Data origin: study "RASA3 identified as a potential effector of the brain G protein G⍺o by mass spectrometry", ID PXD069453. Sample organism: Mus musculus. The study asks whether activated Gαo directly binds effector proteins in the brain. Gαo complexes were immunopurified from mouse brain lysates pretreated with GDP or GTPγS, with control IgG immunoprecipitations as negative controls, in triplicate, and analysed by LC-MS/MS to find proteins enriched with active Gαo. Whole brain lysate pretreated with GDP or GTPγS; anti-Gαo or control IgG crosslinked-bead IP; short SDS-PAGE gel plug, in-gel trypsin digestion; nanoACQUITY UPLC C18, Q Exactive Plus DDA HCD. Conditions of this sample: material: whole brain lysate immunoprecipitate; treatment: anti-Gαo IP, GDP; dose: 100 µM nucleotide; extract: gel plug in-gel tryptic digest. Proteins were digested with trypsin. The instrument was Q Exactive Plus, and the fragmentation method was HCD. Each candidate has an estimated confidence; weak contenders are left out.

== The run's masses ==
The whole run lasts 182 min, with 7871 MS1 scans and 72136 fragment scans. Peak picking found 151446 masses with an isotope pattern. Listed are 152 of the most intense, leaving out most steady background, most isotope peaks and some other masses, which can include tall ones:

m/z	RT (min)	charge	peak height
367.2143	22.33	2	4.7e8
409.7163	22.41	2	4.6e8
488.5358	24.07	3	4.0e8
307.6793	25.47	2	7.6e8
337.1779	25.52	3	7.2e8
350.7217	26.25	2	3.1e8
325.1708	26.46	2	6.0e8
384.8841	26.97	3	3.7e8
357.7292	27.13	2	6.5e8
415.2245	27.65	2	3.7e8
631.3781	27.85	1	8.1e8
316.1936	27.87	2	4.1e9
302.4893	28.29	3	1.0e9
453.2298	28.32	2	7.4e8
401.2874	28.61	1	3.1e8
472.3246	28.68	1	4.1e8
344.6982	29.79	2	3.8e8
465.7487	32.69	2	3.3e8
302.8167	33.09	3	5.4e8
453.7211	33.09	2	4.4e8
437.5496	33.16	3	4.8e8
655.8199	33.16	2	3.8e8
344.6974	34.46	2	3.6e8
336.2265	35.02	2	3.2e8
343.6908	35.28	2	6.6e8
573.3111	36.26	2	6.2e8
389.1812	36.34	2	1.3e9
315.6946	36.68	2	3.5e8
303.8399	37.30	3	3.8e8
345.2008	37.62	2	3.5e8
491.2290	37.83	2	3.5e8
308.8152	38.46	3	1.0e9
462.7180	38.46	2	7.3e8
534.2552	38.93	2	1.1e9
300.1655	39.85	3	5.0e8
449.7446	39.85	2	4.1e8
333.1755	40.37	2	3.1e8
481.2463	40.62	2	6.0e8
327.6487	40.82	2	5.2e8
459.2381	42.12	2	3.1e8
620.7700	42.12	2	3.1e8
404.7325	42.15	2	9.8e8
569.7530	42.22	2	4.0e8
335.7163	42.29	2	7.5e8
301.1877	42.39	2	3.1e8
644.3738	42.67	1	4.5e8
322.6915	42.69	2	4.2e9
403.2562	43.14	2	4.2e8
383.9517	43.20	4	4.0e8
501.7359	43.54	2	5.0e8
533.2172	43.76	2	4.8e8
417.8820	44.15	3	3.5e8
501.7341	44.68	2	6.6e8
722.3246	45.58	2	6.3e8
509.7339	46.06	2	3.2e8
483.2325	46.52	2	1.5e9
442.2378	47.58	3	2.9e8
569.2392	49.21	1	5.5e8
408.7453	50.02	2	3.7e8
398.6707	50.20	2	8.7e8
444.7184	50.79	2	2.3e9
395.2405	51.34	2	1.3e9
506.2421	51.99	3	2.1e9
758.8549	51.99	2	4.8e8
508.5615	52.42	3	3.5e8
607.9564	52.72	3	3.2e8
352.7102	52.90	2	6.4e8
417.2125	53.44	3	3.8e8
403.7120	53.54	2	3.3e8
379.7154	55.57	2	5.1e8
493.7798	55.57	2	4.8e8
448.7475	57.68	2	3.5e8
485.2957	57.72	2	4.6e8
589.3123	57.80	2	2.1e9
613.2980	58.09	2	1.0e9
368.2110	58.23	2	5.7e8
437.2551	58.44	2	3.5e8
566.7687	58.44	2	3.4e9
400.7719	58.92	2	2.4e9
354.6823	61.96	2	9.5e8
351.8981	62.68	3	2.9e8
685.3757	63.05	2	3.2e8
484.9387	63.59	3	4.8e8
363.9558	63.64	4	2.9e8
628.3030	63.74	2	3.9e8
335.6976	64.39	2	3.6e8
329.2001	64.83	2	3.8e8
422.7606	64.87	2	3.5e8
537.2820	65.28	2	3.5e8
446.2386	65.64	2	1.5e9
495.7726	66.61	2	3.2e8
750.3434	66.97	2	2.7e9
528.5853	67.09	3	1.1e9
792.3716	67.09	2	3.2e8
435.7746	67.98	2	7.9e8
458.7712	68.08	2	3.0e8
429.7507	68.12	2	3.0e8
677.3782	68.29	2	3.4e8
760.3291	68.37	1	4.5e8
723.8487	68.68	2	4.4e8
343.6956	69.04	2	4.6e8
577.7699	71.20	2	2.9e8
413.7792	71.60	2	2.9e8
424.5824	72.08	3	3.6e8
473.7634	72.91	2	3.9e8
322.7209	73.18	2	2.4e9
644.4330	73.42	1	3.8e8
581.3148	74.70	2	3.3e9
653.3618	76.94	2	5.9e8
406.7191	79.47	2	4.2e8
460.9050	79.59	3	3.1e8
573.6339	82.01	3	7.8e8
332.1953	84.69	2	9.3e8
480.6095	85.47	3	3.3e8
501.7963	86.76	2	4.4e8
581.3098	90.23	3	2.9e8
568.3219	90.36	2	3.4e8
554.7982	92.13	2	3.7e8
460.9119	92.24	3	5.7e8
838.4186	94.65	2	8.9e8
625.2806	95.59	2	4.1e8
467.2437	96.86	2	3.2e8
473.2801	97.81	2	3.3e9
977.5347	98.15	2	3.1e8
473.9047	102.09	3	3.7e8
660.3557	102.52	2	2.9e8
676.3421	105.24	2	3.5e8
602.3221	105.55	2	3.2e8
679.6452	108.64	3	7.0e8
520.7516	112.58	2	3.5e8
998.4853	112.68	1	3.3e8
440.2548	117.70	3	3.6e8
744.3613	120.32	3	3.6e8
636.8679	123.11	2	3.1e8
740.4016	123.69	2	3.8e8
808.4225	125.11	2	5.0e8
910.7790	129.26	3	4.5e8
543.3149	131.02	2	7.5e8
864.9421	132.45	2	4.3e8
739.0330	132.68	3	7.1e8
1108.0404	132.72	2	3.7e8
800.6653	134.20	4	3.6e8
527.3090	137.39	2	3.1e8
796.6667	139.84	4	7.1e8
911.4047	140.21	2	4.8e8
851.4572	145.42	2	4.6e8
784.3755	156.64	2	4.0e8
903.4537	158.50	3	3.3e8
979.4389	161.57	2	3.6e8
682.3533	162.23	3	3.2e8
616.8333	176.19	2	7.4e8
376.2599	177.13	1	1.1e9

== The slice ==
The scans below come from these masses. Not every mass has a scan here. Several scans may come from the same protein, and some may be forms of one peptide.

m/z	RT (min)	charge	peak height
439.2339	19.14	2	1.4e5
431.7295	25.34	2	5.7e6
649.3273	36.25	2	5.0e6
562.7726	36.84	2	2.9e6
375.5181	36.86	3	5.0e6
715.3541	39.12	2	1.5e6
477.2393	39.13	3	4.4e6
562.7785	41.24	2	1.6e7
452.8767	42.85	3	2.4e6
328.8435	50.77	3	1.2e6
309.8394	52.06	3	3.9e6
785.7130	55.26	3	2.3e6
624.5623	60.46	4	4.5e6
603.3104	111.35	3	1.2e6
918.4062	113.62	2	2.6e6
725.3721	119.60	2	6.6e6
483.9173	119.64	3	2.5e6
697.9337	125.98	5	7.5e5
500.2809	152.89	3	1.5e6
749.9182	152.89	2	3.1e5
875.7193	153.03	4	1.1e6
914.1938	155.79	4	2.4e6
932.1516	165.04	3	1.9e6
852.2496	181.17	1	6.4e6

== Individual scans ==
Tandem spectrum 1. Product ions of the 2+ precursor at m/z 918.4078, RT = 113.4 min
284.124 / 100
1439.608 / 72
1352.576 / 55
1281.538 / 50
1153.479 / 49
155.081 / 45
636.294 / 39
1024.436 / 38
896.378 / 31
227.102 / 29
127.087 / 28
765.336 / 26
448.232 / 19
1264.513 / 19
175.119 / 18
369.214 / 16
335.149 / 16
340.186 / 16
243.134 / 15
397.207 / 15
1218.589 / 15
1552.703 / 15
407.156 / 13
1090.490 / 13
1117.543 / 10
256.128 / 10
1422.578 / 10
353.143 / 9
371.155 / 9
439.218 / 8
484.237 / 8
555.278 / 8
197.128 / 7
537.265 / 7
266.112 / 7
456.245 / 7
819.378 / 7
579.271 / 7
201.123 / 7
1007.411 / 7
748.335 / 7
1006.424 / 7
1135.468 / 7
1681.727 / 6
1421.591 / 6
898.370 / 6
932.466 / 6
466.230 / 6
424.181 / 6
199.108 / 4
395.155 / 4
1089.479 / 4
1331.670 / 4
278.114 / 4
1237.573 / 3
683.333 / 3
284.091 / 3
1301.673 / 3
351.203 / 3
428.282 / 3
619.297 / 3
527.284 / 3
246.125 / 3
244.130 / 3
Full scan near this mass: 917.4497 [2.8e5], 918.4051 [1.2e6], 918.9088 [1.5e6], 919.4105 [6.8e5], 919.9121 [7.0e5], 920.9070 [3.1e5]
Proposed peptide: GPELSAQEQMEGMLC(cam)R
Confidence: high, 99%
From: Spectrin beta chain (Sptbn2, Q68FG2)
Peaks accounted for: [(127.087, "a2"), (155.081, "b2"), (175.119, "y1"), (199.108, "internal PE-CO"), (201.123, "internal LS"), (227.102, "internal PE"), (243.134, "internal EL"), (256.128, "a3"), (266.112, "b3-H2O"), (284.124, "b3"), (335.149, "y2"), (340.186, "internal PEL"), (369.214, "a4"), (397.207, "b4"), (448.232, "y3"), (456.245, "a5"), (466.230, "b5-H2O"), (484.237, "b5"), (527.284, "a6"), (537.265, "b6-H2O"), (555.278, "b6"), (579.271, "y4"), (636.294, "y5"), (683.333, "b7"), (765.336, "y6"), (896.378, "y7"), (1006.424, "y8-H2O"), (1007.411, "y8-NH3"), (1024.436, "y8"), (1135.468, "y9-H2O"), (1153.479, "y9"), (1264.513, "y10-NH3"), (1281.538, "y10"), (1352.576, "y11"), (1421.591, "y12-H2O"), (1422.578, "y12-NH3"), (1439.608, "y12"), (1552.703, "y13"), (1681.727, "y14")]

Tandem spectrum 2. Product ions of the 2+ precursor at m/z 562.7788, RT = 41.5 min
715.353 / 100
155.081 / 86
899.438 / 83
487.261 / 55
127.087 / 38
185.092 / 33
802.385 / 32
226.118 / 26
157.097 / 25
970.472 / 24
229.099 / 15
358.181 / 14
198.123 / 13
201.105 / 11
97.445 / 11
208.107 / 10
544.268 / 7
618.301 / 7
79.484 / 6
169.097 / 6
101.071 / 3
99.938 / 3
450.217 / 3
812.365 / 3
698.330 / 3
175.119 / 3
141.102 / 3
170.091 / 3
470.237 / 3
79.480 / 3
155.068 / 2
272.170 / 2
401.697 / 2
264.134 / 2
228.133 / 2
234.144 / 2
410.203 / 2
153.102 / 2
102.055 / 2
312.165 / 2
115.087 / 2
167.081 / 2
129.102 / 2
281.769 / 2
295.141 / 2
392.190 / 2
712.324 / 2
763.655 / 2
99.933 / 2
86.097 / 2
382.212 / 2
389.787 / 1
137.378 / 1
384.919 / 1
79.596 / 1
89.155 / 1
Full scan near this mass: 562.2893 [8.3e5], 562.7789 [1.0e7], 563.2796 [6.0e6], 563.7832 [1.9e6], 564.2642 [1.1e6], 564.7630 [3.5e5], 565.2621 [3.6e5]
Proposed peptide: GPAPSPMPQSR
Confidence: high, 99%
From: Spectrin beta chain (Sptbn2, Q68FG2)
Peaks accounted for: [(101.071, "imm(Q)"), (127.087, "a2"), (141.102, "internal PA-CO"), (155.081, "b2"), (157.097, "internal PS-CO"), (167.081, "internal PS-H2O"), (169.097, "internal PA"), (175.119, "y1"), (185.092, "internal PS"), (198.123, "a3"), (201.105, "internal PM-CO"), (208.107, "b3-H2O"), (226.118, "b3"), (229.099, "internal PM"), (358.181, "y6(2+)"), (392.190, "b5-H2O"), (401.697, "y7(2+)"), (410.203, "b5"), (470.237, "y4-NH3"), (487.261, "y4"), (618.301, "y5"), (698.330, "y6-NH3"), (715.353, "y6"), (802.385, "y7"), (899.438, "y8"), (970.472, "y9")]

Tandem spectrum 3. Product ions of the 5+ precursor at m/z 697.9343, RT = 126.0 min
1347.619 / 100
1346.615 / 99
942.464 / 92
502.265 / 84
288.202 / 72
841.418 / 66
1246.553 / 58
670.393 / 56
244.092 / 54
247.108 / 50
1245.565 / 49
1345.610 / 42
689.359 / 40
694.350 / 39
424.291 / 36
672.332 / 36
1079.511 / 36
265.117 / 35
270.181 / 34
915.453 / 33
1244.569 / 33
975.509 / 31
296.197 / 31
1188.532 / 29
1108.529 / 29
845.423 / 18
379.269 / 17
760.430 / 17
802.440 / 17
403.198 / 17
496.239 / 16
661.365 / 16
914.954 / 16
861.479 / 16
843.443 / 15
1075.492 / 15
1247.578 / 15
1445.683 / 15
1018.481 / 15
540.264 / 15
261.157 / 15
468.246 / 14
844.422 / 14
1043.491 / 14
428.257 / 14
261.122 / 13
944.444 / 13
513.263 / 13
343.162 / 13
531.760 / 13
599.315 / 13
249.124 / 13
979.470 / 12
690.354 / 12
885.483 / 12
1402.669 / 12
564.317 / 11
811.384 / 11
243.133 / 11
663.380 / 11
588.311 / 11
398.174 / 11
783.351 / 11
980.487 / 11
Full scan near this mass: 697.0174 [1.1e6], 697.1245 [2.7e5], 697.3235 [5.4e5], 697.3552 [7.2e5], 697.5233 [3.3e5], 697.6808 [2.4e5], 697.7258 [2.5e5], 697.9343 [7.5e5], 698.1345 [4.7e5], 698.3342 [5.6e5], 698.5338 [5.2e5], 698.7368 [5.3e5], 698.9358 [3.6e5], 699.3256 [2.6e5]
Proposed peptide: YPIEHGVVTNWDDME(me)KIW(ox)YHTFYNELR
Confidence: very low, 15%
Runners-up: YPIEHGVVTNWDDM(ox)E(me)KIWYHTFYNELR, very low, 5%; YPIEHGVVTNWDDM(ox)EK(me)IWYHTFYNELR, very low, 5%
From: Beta-actin-like protein 2 (Actbl2, Q8BFZ3), if the peptide is right
Peaks accounted for, taking the likeliest candidate: [(261.122, "b2"), (288.202, "y2"), (403.198, "internal ME(me)K"), (531.760, "y8-NH3(2+)"), (540.264, "y8(2+)"), (694.350, "y5"), (841.418, "y6"), (914.954, "y13(2+)"), (915.453, "y13(2+)+i"), (942.464, "y7"), (980.487, "y14(2+)"), (1079.511, "y8"), (1188.532, "y17(2+)"), (1245.565, "y18(2+)"), (1345.610, "y20(2+)")]

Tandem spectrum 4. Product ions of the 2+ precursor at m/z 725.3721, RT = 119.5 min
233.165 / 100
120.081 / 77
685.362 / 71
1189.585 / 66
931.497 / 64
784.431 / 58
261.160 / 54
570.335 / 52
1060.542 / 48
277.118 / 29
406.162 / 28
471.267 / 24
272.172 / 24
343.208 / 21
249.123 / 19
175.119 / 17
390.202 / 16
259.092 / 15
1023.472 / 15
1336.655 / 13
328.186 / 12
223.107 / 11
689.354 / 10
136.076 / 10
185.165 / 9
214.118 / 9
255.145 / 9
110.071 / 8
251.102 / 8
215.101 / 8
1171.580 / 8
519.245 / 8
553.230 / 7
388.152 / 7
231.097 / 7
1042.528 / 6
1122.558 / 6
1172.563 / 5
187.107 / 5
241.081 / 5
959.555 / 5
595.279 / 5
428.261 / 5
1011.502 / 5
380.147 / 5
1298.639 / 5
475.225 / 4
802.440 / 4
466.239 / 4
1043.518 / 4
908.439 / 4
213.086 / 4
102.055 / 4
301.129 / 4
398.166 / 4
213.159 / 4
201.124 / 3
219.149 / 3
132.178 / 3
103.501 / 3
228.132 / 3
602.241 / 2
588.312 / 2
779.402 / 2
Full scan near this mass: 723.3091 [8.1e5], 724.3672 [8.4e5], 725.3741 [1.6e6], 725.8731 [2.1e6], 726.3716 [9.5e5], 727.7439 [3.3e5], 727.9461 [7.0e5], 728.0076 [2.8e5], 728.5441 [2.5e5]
Proposed peptide: IFEEFVDVQAPR
Confidence: high, 99%
From: Regulator of G-protein signaling 8 (Rgs8, Q8BXT1)
Peaks accounted for: [(102.055, "imm(E)"), (120.081, "imm(F)"), (175.119, "y1"), (187.107, "internal VD-CO"), (215.101, "internal VD"), (228.132, "internal VQ"), (231.097, "internal EE-CO"), (233.165, "a2"), (241.081, "internal EE-H2O"), (249.123, "internal FE-CO"), (255.145, "y2-NH3"), (259.092, "internal EE"), (261.160, "b2"), (272.172, "y2"), (277.118, "internal FE"), (343.208, "y3"), (388.152, "internal FEE-H2O"), (390.202, "b3"), (406.162, "internal FEE"), (471.267, "y4"), (519.245, "b4"), (553.230, "internal FEEF"), (570.335, "y5"), (685.362, "y6"), (784.431, "y7"), (931.497, "y8"), (1042.528, "y9-H2O"), (1043.518, "y9-NH3"), (1060.542, "y9"), (1171.580, "y10-H2O"), (1172.563, "y10-NH3"), (1189.585, "y10"), (1336.655, "y11")]

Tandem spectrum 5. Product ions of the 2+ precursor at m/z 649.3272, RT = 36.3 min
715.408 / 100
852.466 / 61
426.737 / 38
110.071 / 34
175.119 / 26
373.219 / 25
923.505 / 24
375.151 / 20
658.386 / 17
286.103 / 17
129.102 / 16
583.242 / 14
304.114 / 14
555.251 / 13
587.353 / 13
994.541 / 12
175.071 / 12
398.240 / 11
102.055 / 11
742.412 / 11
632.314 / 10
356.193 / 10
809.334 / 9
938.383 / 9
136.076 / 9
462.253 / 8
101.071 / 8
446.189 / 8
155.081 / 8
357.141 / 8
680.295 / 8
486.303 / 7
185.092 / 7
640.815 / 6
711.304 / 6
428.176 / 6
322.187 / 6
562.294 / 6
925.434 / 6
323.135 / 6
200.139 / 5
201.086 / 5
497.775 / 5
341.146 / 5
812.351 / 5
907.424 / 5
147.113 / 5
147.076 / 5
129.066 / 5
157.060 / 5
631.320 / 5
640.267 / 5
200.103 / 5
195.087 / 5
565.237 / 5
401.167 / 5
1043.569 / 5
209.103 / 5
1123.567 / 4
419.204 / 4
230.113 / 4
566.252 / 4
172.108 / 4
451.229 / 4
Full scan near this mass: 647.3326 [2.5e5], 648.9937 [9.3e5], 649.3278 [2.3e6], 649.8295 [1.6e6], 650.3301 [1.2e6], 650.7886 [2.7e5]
Proposed peptide: SSEAAHGATLPTR
Confidence: high, 99%
From: Spectrin beta chain (Sptbn2, Q68FG2)
Peaks accounted for: [(101.071, "internal GA-CO"), (102.055, "imm(E)"), (110.071, "imm(H)"), (129.066, "internal GA"), (147.076, "a2"), (157.060, "b2-H2O"), (175.071, "b2"), (175.119, "y1"), (195.087, "internal HG"), (201.086, "internal EA"), (209.103, "internal AH"), (230.113, "internal GAT"), (286.103, "b3-H2O"), (304.114, "b3"), (356.193, "y3-NH3"), (357.141, "b4-H2O"), (373.219, "y3"), (375.151, "b4"), (426.737, "y8(2+)"), (428.176, "b5-H2O"), (446.189, "b5"), (462.253, "y9(2+)"), (486.303, "y4"), (497.775, "y10(2+)"), (555.251, "a6"), (562.294, "y11(2+)"), (565.237, "b6-H2O"), (583.242, "b6"), (587.353, "y5"), (640.267, "b7"), (640.815, "prec-NH3(2+)"), (658.386, "y6"), (711.304, "b8"), (715.408, "y7"), (812.351, "b9"), (852.466, "y8"), (907.424, "b10-H2O"), (923.505, "y9"), (925.434, "b10"), (994.541, "y10")]

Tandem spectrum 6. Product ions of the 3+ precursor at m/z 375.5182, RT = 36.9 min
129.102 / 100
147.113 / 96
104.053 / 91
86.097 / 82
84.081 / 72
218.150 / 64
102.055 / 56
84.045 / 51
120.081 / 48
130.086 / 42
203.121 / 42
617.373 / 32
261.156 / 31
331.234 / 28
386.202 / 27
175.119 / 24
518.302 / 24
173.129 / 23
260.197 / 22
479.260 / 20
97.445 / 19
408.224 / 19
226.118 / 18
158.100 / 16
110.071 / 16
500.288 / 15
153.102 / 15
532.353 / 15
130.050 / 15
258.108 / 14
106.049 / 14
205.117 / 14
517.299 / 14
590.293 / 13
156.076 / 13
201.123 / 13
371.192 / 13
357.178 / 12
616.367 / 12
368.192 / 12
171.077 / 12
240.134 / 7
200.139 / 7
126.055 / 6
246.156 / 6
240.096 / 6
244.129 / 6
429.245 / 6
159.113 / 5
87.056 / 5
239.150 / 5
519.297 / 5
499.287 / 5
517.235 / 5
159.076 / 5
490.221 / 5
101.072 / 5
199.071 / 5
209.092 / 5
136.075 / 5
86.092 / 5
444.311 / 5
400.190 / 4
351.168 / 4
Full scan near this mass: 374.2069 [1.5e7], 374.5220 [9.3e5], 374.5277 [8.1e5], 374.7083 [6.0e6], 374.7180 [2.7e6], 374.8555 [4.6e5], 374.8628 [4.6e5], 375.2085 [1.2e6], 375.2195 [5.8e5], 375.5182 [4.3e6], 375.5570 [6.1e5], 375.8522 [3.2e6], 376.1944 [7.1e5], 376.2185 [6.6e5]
Proposed peptide: KQEMEAFNK
Confidence: high, 99%
From: Spectrin beta chain (Sptbn2, Q68FG2)
Peaks accounted for: [(84.045, "imm(E-H2O)"), (84.081, "imm(K-NH3)"), (87.056, "imm(N)"), (101.072, "imm(Q)"), (102.055, "imm(E)"), (104.053, "imm(M)"), (120.081, "b2-H2O(2+)"), (129.102, "y1-H2O"), (130.086, "y1-NH3"), (147.113, "y1"), (239.150, "b2-H2O"), (240.134, "y4(2+)"), (244.129, "y2-NH3"), (261.156, "y2"), (368.192, "b3-H2O"), (386.202, "b3"), (408.224, "y3"), (479.260, "y4"), (590.293, "y5-H2O")]

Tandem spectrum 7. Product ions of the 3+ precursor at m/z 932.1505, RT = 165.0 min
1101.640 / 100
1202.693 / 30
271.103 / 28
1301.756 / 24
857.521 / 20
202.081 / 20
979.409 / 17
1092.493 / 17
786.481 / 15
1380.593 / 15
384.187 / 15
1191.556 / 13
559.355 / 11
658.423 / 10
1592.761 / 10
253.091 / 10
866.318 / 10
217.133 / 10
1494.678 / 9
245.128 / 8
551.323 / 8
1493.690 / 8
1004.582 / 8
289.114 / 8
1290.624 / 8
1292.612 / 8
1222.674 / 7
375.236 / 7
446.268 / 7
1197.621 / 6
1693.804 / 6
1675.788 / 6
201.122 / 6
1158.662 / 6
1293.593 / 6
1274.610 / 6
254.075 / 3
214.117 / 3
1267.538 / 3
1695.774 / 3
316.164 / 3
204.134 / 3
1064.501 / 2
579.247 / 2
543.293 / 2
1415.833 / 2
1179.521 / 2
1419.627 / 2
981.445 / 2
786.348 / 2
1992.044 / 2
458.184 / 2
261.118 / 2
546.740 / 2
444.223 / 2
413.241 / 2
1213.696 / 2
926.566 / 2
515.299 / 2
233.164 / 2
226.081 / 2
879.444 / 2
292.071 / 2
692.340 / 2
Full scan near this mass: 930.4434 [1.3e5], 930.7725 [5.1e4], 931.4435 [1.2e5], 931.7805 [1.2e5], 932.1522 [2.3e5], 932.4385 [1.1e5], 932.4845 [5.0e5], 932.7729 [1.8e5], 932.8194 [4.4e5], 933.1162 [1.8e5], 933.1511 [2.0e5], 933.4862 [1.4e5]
Proposed peptide: NSSLPSEQHGDDLIVTPFAQVLASLR
Confidence: high, 99%
From: Phosphodiesterase (Pde4b, Q8VBU5)
Peaks accounted for: [(201.122, "internal SL"), (202.081, "b2"), (217.133, "internal PF-CO"), (245.128, "internal PF"), (261.118, "a3"), (271.103, "b3-H2O"), (289.114, "b3"), (316.164, "internal PFA"), (375.236, "y3"), (384.187, "b4-H2O"), (444.223, "internal PFAQ"), (446.268, "y4"), (543.293, "internal PFAQV"), (551.323, "y10(2+)"), (559.355, "y5"), (579.247, "internal PSEQH"), (658.423, "y6"), (786.481, "y7"), (857.521, "y8"), (1004.582, "y9"), (1101.640, "y10"), (1202.693, "y11"), (1267.538, "b12"), (1301.756, "y12"), (1380.593, "b13"), (1493.690, "b14"), (1592.761, "b15"), (1675.788, "b16-H2O"), (1693.804, "b16")]

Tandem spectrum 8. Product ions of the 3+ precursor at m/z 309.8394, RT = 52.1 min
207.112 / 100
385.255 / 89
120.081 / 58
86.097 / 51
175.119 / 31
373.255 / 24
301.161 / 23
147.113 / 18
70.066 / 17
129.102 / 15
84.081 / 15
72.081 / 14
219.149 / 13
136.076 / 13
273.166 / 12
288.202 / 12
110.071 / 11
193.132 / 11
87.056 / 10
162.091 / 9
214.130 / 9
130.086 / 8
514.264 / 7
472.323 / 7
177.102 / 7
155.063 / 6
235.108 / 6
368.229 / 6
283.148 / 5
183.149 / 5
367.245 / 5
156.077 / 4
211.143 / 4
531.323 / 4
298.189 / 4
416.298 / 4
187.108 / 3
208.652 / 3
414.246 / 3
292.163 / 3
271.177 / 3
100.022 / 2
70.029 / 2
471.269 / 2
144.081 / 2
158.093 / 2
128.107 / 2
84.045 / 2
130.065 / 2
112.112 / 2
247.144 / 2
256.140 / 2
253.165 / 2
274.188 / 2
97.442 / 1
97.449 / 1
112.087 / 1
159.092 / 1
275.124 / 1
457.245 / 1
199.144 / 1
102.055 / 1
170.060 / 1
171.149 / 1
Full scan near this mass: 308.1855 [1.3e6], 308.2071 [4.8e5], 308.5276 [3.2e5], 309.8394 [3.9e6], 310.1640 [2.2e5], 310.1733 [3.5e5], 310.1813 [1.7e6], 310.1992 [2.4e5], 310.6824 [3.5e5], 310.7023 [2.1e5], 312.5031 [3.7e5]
Proposed peptide: RGSLGFYK
Confidence: high, 99%
From: Spectrin beta chain (Sptbn2, Q68FG2)
Peaks accounted for: [(84.081, "imm(K-NH3)"), (86.097, "imm(L/I)"), (112.087, "imm(R-NH3)"), (120.081, "imm(F)"), (129.102, "y1-H2O"), (130.086, "y1-NH3"), (136.076, "imm(Y)"), (147.113, "y1"), (214.130, "b2"), (273.166, "a3"), (283.148, "b3-H2O"), (301.161, "b3"), (414.246, "b4"), (457.245, "y3"), (471.269, "b5"), (514.264, "y4")]

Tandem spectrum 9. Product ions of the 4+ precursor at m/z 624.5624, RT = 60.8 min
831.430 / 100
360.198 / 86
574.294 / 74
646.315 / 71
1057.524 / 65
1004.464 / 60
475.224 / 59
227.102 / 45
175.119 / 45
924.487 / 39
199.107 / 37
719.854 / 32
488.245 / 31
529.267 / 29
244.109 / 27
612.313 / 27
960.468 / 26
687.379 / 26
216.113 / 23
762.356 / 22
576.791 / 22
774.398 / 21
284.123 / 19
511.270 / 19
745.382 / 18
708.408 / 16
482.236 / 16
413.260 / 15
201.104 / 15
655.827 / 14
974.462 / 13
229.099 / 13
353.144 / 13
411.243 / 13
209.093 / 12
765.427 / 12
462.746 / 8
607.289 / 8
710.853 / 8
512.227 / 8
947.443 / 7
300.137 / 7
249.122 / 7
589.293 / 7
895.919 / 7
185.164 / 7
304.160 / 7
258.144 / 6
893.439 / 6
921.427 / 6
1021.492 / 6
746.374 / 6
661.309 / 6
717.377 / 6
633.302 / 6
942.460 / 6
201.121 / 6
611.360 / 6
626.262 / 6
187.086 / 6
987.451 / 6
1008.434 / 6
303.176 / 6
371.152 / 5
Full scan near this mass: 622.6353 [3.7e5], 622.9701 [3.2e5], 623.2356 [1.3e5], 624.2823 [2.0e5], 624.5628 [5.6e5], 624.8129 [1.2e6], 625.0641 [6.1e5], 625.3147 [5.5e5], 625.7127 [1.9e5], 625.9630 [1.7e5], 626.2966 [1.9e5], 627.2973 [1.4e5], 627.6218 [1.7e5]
Proposed peptide: RKQPPTSEPMASQPEGSLVDGQR
Confidence: high, 99%
From: Spectrin beta chain (Sptbn2, Q68FG2)
Peaks accounted for: [(175.119, "y1"), (199.107, "internal PT"), (201.104, "internal PM-CO"), (201.121, "internal SL"), (209.093, "internal EP-H2O"), (227.102, "internal EP"), (229.099, "internal PM"), (258.144, "internal GSL"), (284.123, "internal PEG"), (300.137, "internal PMA"), (303.176, "y2"), (360.198, "y3"), (371.152, "internal PEGS"), (413.260, "b3"), (462.746, "b8(2+)"), (475.224, "y4"), (511.270, "b9(2+)"), (529.267, "y10(2+)"), (574.294, "y5"), (576.791, "b10(2+)"), (612.313, "b11(2+)"), (655.827, "b12(2+)"), (687.379, "y6"), (708.408, "b6"), (710.853, "b13-H2O(2+)"), (719.854, "b13(2+)"), (774.398, "y7"), (831.430, "y8"), (895.919, "b17-H2O(2+)"), (924.487, "b8"), (942.460, "y9-H2O"), (960.468, "y9"), (1057.524, "y10")]

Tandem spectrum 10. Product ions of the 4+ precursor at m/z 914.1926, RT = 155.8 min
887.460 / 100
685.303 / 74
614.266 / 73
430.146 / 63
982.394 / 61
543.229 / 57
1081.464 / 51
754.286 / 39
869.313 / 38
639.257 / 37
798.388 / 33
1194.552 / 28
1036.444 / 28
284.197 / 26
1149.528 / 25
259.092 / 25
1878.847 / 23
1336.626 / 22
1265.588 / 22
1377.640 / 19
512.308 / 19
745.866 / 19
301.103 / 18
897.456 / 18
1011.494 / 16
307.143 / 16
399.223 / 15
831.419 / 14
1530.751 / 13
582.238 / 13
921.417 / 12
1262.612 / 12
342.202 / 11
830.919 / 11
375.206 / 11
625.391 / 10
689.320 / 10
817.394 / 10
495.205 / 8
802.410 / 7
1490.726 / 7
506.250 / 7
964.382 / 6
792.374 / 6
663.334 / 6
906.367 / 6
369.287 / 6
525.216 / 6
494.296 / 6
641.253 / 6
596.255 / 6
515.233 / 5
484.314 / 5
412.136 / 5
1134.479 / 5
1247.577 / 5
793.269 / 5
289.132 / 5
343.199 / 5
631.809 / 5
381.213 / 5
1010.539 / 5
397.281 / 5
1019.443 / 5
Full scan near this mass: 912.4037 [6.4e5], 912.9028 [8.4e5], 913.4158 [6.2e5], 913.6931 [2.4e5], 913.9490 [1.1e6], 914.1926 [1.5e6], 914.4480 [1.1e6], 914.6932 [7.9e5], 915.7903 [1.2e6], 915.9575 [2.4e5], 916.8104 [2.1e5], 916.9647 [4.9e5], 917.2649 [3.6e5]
Proposed peptide: SYFPPKGYAFLLFQEESSVQALIDAC(cam)IEEDGK with an M+2 precursor
Confidence: very low, 20%
Runners-up: SYFPPKGYAFLLFQEESSVQALIDAC(cam)LEEDGK with an M+2 precursor, very low, 20%; SYFPPKGYAFLLFQEESSVQ(deam)ALIDAC(cam)IEEDGK with an M+1 precursor, very low, 10%; SYFPPKGYAFLLFQ(deam)EESSVQALIDAC(cam)IEEDGK with an M+1 precursor, very low, 5%
From: Cytoplasmic polyadenylation element-binding protein 2 (Cpeb2, Q812E0) (or a close relative), if the peptide is right
Peaks accounted for, taking the likeliest candidate: [(289.132, "y5(2+)"), (506.250, "b9(2+)"), (631.809, "y11(2+)"), (921.417, "y8"), (1011.494, "b9"), (1036.444, "y9"), (1149.528, "y10"), (1262.612, "y11"), (1530.751, "y27(2+)")]

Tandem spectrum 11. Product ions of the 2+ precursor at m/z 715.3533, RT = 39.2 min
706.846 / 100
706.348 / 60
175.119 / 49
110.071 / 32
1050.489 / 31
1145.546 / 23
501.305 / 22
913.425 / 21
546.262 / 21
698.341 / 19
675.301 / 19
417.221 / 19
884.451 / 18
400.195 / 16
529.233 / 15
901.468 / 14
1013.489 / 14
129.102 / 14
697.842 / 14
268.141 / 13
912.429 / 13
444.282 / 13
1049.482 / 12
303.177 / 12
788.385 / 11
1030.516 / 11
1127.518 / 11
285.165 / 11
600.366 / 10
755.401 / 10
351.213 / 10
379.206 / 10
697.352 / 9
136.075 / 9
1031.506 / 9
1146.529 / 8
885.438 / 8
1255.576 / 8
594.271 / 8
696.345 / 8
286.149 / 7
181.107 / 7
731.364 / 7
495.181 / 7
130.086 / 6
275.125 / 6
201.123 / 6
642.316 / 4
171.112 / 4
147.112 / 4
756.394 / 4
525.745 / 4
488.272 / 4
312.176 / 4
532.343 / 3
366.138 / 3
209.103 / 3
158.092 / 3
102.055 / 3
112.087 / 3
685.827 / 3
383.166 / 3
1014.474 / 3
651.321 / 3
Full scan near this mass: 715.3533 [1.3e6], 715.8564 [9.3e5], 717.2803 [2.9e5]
Proposed peptide: QRDELIEENQR
Confidence: high, 99%
From: Leucine-rich repeat flightless-interacting protein 2 (Lrrfip2, A0A668KLE1)
Peaks accounted for: [(102.055, "imm(E)"), (112.087, "imm(R-NH3)"), (158.092, "y1-NH3"), (175.119, "y1"), (268.141, "b2-NH3"), (285.165, "b2"), (286.149, "y2-NH3"), (303.177, "y2"), (383.166, "b3-NH3"), (400.195, "b3"), (417.221, "y3"), (529.233, "b4"), (546.262, "y4"), (642.316, "b5"), (651.321, "y10(2+)"), (675.301, "y5"), (706.348, "prec-H2O(2+)"), (706.846, "prec-NH3(2+)"), (755.401, "b6"), (788.385, "y6"), (884.451, "b7"), (901.468, "y7"), (1013.489, "b8"), (1030.516, "y8"), (1127.518, "b9"), (1145.546, "y9"), (1255.576, "b10")]

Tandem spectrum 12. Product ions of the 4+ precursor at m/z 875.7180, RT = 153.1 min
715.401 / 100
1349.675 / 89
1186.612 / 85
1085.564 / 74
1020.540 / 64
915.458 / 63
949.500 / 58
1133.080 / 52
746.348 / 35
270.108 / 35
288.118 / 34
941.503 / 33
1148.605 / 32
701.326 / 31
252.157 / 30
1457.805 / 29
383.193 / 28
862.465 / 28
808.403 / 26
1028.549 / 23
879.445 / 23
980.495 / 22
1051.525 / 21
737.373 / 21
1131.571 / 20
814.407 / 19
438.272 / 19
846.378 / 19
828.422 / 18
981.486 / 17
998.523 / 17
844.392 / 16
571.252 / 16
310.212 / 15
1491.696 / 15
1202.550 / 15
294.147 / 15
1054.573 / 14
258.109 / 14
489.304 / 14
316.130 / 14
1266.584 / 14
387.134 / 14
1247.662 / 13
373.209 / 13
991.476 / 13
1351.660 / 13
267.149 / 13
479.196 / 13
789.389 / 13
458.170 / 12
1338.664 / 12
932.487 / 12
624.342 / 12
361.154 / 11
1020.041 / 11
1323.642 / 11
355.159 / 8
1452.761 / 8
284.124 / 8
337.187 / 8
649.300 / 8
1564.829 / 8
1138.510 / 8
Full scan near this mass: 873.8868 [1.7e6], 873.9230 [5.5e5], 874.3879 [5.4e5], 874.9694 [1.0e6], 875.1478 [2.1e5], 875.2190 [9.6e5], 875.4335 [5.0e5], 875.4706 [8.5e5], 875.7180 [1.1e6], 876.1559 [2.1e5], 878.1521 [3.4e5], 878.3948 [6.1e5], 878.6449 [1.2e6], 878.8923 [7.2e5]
Proposed peptide: no confident match

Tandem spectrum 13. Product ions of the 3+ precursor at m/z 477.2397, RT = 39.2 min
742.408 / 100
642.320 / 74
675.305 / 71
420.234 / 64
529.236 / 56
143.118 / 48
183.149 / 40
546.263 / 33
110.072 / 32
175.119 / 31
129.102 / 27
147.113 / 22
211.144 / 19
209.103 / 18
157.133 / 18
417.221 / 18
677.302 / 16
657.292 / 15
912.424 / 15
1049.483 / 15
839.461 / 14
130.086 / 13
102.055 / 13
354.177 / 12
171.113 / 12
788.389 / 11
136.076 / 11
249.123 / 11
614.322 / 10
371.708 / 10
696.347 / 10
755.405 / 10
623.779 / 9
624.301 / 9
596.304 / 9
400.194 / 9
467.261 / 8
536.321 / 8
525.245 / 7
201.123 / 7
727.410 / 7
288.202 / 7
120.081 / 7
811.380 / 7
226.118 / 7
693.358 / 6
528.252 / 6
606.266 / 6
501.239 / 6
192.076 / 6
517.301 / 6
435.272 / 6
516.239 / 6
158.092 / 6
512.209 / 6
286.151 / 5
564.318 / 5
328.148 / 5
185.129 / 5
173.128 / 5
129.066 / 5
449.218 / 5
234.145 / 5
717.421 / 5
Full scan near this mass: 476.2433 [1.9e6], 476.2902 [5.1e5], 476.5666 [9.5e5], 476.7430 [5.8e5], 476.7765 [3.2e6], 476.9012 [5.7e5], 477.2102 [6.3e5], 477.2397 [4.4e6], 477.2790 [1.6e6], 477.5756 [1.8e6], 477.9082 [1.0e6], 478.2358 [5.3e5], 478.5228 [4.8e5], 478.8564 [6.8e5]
Same neutral mass as scan 11, at another charge and at about the same time. Recurring here: scan 11's b4, b5, b6, y1, y3, y4, y5 and y6.
Proposed peptide: QRDELIEENQR
Confidence: high, 99%
From: Leucine-rich repeat flightless-interacting protein 2 (Lrrfip2, A0A668KLE1)
Peaks accounted for: [(102.055, "imm(E)"), (158.092, "y1-NH3"), (175.119, "y1"), (286.151, "y2-NH3"), (400.194, "b3"), (417.221, "y3"), (501.239, "a4"), (512.209, "b4-NH3"), (528.252, "y4-H2O"), (529.236, "b4"), (546.263, "y4"), (614.322, "a5"), (642.320, "b5"), (657.292, "y5-H2O"), (675.305, "y5"), (727.410, "a6"), (755.405, "b6"), (788.389, "y6")]
Likely co-fragmented peptide: LPPQQIEK [z=2] - y1 147.113, b2 211.144, y4 517.301, b5 564.318, y6 742.408, y7 839.461

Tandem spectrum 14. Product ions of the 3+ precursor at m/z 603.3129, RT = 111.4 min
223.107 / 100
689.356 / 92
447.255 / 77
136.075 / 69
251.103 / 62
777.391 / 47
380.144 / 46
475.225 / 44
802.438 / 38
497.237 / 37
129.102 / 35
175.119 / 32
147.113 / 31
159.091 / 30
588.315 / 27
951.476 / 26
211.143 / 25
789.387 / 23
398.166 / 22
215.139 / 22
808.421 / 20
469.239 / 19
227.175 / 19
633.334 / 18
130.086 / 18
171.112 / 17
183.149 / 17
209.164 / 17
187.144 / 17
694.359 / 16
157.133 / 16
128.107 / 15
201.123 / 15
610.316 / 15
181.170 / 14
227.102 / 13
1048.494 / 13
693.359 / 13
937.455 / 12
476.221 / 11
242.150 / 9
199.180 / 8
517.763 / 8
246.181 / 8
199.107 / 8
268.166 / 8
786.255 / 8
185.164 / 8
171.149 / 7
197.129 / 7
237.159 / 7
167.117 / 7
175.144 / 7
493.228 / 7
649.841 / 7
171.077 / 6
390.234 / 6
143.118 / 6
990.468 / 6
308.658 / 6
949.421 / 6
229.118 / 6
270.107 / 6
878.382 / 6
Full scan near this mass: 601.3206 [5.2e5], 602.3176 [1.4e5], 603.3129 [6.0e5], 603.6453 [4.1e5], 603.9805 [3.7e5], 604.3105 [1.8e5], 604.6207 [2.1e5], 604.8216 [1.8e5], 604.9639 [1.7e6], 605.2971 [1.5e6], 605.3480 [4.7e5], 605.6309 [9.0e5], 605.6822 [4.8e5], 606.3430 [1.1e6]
Proposed peptide: GSSGSRLGSGGSISVSQQR with an M+1 precursor
Confidence: very low, 35%
Runners-up: KEPQPEPSPSPRGMAAK with an M+1 precursor, very low, 10%
From: Keratin, type II cytoskeletal 2 oral (Krt76, Q3UV17) (or a close relative), a common contaminant, if the peptide is right
Peaks accounted for, taking the likeliest candidate: [(175.119, "y1"), (789.387, "b9"), (990.468, "b12")]

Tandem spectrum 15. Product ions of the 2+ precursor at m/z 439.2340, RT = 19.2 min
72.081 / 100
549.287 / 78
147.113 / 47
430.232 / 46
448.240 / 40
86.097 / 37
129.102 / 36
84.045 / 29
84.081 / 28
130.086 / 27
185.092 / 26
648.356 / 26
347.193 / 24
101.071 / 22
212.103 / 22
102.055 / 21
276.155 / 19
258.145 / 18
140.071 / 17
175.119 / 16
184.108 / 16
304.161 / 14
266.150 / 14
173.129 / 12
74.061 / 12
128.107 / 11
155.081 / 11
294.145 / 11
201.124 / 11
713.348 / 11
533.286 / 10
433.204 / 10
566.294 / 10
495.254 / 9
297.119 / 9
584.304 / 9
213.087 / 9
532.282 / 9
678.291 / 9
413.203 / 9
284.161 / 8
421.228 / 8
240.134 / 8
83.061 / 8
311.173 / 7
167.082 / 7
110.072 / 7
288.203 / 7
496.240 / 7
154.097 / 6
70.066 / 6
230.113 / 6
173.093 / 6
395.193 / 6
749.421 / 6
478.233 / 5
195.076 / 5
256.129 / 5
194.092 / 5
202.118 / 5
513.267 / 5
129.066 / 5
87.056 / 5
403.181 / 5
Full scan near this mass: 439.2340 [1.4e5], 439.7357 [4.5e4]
Proposed peptide: QTVTTAEK
Confidence: high, 99%
From: Leucine-rich repeat flightless-interacting protein 2 (Lrrfip2, A0A668KLE1)
Peaks accounted for: [(72.081, "imm(V)"), (74.061, "imm(T)"), (84.045, "imm(E-H2O)"), (84.081, "imm(K-NH3)"), (101.071, "a1"), (102.055, "imm(E)"), (129.102, "y1-H2O"), (130.086, "y1-NH3"), (147.113, "y1"), (155.081, "internal TA-H2O"), (173.093, "internal TA"), (173.129, "internal TV-CO"), (201.124, "internal TV"), (202.118, "a2"), (212.103, "b2-H2O"), (213.087, "b2-NH3"), (230.113, "b2"), (258.145, "y2-H2O"), (276.155, "y2"), (311.173, "b3-H2O"), (347.193, "y3"), (403.181, "internal TTAE"), (413.203, "b4-NH3"), (430.232, "b4"), (448.240, "y4"), (513.267, "b5-H2O"), (549.287, "y5"), (584.304, "b6-H2O"), (648.356, "y6"), (713.348, "b7-H2O")]

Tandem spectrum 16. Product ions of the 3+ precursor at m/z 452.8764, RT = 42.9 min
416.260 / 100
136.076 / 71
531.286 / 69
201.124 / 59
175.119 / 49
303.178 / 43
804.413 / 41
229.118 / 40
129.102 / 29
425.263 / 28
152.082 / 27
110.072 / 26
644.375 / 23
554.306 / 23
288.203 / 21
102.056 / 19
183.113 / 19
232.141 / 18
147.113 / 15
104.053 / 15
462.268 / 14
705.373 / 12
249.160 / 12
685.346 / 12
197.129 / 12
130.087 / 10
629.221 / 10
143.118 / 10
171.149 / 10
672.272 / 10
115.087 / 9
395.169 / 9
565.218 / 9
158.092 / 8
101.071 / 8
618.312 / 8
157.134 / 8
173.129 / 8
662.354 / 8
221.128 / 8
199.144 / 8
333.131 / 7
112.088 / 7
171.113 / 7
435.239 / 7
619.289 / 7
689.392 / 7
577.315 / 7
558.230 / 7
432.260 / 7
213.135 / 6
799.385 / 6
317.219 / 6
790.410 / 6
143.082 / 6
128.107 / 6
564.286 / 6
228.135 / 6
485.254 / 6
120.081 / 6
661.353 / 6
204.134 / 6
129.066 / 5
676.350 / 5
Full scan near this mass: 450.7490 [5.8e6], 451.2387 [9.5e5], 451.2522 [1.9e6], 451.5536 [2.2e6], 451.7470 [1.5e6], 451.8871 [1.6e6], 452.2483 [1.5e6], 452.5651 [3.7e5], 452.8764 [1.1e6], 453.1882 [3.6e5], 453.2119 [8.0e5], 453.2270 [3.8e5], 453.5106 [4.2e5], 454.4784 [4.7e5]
Proposed peptide: (ac)-HTNYNMEHIR
Confidence: low, 60%
From: Alpha-actinin-1 (Actn1, Q7TPR4), if the peptide is right
Peaks accounted for: [(102.056, "imm(E)"), (104.053, "imm(M)"), (110.072, "imm(H)"), (112.088, "imm(R-NH3)"), (136.076, "imm(Y)"), (152.082, "a1"), (158.092, "y1-NH3"), (175.119, "y1"), (213.135, "y3(2+)"), (288.203, "y2"), (395.169, "b3"), (425.263, "y3"), (554.306, "y4"), (558.230, "b4"), (672.272, "b5"), (685.346, "y5"), (799.385, "y6")]

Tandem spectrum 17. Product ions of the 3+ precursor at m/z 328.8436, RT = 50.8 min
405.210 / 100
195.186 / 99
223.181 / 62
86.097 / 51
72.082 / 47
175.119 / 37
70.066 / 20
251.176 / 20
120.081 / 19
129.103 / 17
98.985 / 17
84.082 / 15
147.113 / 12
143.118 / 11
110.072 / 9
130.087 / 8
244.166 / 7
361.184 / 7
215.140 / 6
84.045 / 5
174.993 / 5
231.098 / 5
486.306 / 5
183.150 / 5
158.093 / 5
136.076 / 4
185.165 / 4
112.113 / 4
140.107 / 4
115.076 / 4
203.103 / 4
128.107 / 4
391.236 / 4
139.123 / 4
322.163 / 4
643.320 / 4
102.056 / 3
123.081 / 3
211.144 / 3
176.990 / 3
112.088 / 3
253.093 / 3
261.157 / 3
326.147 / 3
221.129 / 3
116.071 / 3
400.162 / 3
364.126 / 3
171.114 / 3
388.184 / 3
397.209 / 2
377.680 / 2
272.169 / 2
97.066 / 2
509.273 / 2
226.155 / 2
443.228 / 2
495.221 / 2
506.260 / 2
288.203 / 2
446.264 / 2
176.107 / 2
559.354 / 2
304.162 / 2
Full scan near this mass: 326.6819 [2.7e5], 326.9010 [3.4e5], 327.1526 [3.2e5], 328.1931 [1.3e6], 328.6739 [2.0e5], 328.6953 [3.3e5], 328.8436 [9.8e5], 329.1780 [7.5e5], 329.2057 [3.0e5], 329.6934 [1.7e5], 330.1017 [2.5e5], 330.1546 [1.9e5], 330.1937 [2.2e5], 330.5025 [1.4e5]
Proposed peptide: VLEHDFPK
Confidence: high, 99%
From: FERM domain-containing protein 4A (Frmd4a, Q8BIE6)
Peaks accounted for: [(70.066, "imm(P)"), (72.082, "imm(V)"), (84.045, "imm(E-H2O)"), (84.082, "imm(K-NH3)"), (86.097, "imm(L/I)"), (102.056, "imm(E)"), (110.072, "imm(H)"), (120.081, "imm(F)"), (129.103, "y1-H2O"), (130.087, "y1-NH3"), (147.113, "y1"), (185.165, "a2"), (226.155, "y2-H2O"), (244.166, "y2"), (322.163, "y5(2+)"), (377.680, "y6-H2O(2+)"), (391.236, "y3"), (400.162, "internal HDF"), (443.228, "y7(2+)"), (495.221, "internal LEHD"), (506.260, "y4"), (643.320, "y5")]

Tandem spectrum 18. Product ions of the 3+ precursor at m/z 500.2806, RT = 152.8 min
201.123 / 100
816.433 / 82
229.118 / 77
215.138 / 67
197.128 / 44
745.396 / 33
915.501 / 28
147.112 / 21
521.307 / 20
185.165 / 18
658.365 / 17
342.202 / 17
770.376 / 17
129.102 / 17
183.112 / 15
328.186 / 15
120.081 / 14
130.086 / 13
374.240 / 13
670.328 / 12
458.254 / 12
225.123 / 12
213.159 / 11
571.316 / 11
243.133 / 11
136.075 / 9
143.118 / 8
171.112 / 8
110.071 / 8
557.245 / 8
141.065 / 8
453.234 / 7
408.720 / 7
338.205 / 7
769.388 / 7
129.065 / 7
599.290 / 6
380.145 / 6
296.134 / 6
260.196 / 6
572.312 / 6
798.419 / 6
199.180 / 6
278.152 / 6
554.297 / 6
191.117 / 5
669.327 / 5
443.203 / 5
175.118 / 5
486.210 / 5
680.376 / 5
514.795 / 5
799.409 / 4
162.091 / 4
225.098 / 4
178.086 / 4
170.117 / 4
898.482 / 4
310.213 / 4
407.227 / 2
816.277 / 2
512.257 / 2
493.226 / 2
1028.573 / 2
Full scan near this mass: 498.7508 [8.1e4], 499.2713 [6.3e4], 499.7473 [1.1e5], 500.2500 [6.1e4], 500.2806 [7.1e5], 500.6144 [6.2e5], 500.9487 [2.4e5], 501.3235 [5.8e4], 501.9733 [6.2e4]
Proposed peptide: ELLDLVASHFNLK
Confidence: high, 99%
From: FERM domain-containing protein 4A (Frmd4a, Q8BIE6) (or a close relative)
Peaks accounted for: [(110.071, "imm(H)"), (120.081, "imm(F)"), (129.102, "y1-H2O"), (130.086, "y1-NH3"), (143.118, "internal VA-CO"), (147.112, "y1"), (171.112, "internal VA"), (185.165, "internal LV-CO"), (201.123, "internal LD-CO"), (213.159, "internal LV"), (215.138, "a2"), (225.098, "internal SH"), (225.123, "b2-H2O"), (229.118, "internal LD"), (243.133, "b2"), (260.196, "y2"), (296.134, "internal ASH"), (328.186, "internal DLV"), (338.205, "b3-H2O"), (342.202, "internal LLD"), (374.240, "y3"), (408.720, "y7(2+)"), (443.203, "internal ASHF"), (453.234, "b4-H2O"), (458.254, "y8(2+)"), (486.210, "internal SHFN"), (512.257, "internal HFNL"), (514.795, "y9(2+)"), (521.307, "y4"), (554.297, "b10-H2O(2+)"), (572.312, "y10(2+)"), (658.365, "y5"), (745.396, "y6"), (798.419, "y7-H2O"), (799.409, "y7-NH3"), (816.433, "y7"), (898.482, "y8-NH3"), (915.501, "y8")]

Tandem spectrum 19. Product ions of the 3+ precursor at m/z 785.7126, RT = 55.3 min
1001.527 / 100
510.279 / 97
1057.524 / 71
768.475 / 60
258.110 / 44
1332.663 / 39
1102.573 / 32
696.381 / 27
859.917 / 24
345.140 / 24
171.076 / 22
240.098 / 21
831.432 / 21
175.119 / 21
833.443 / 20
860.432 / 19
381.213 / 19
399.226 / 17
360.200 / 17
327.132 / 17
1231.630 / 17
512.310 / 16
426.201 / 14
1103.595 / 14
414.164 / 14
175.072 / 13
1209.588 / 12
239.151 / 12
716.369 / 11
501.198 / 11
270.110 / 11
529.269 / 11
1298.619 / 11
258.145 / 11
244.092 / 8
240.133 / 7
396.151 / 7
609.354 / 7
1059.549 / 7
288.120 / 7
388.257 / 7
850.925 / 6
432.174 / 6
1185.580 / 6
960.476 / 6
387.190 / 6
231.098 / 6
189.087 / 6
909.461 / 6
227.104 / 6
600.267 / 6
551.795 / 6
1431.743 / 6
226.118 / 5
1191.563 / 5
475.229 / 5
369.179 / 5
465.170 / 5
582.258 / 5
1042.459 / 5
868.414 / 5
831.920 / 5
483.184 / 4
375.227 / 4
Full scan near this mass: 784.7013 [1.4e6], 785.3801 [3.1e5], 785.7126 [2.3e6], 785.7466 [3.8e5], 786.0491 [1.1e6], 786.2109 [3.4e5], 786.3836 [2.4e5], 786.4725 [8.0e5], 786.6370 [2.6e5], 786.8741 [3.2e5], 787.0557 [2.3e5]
Compared with scan 9, the neutral mass is about 140.10 Da lighter. Shared peaks include that scan's y1, y3, y4, y8, y9, y10 and y10(2+).
Proposed peptide: KQPPTSEPM(ox)ASQPEGSLVDGQR
Confidence: fairly high, 90%
From: Spectrin beta chain (Sptbn2, Q68FG2)
Peaks accounted for: [(175.119, "y1"), (239.151, "b2-H2O"), (240.133, "b2-NH3"), (360.200, "y3"), (475.229, "y4"), (529.269, "y10(2+)"), (831.432, "y8"), (960.476, "y9"), (1057.524, "y10"), (1185.580, "y11"), (1298.619, "b12")]
Likely co-fragmented peptide: SSTSSSVGTEVTETPAHSVPHTR [z=3] - b2 175.072, y4 510.279, y6 696.381, y7 833.443, y9 1001.527, y10 1102.573, y12 1332.663, y13 1431.743

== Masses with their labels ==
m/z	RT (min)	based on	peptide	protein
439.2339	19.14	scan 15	QTVTTAEK	Lrrfip2
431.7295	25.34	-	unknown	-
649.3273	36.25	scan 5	SSEAAHGATLPTR	Sptbn2
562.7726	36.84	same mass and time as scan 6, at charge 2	KQEMEAFNK	Sptbn2
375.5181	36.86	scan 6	KQEMEAFNK	Sptbn2
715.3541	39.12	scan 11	QRDELIEENQR	Lrrfip2
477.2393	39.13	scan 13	QRDELIEENQR	Lrrfip2
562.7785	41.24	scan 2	GPAPSPMPQSR	Sptbn2
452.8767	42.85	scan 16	(ac)-HTNYNMEHIR (uncertain)	Actn1, if the peptide is right
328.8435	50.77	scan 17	VLEHDFPK	Frmd4a
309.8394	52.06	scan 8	RGSLGFYK	Sptbn2
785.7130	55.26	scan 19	KQPPTSEPM(ox)ASQPEGSLVDGQR	Sptbn2
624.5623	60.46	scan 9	RKQPPTSEPMASQPEGSLVDGQR	Sptbn2
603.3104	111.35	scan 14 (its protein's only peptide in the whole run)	GSSGSRLGSGGSISVSQQR with an M+1 precursor (only a guess)	Krt76 (or a close relative), a contaminant, if the peptide is right (rests on one peptide)
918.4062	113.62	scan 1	GPELSAQEQMEGMLC(cam)R	Sptbn2
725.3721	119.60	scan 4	IFEEFVDVQAPR	Rgs8
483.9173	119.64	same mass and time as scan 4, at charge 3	IFEEFVDVQAPR	Rgs8
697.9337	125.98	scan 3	YPIEHGVVTNWDDME(me)KIW(ox)YHTFYNELR (only a guess)	Actbl2, if the peptide is right
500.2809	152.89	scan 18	ELLDLVASHFNLK	Frmd4a (or a close relative)
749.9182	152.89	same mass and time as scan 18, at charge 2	ELLDLVASHFNLK	Frmd4a (or a close relative)
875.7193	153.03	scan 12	unknown	-
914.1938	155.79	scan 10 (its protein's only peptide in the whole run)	SYFPPKGYAFLLFQEESSVQALIDAC(cam)IEEDGK with an M+2 precursor (only a guess)	Cpeb2 (or a close relative), if the peptide is right (rests on one peptide)
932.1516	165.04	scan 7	NSSLPSEQHGDDLIVTPFAQVLASLR	Pde4b
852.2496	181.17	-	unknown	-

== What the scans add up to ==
- Scans 1, 2, 5, 6, 8, 9 and 19: 7 peptides of Spectrin beta chain (Sptbn2, Q68FG2). These scans cover residues 2095-2117, 2188-2236 and 2252-2259 of its 2388 residues.
- Scans 11, 13 and 15: 2 peptides of Leucine-rich repeat flightless-interacting protein 2 (Lrrfip2, A0A668KLE1). These scans cover residues 452-462 and 517-524 of its 722 residues.
- Scans 17 and 18: 2 peptides of FERM domain-containing protein 4A (Frmd4a, Q8BIE6). These scans cover residues 29-41 and 66-73 of its 1020 residues. 1 of the peptides could also come from a close relative.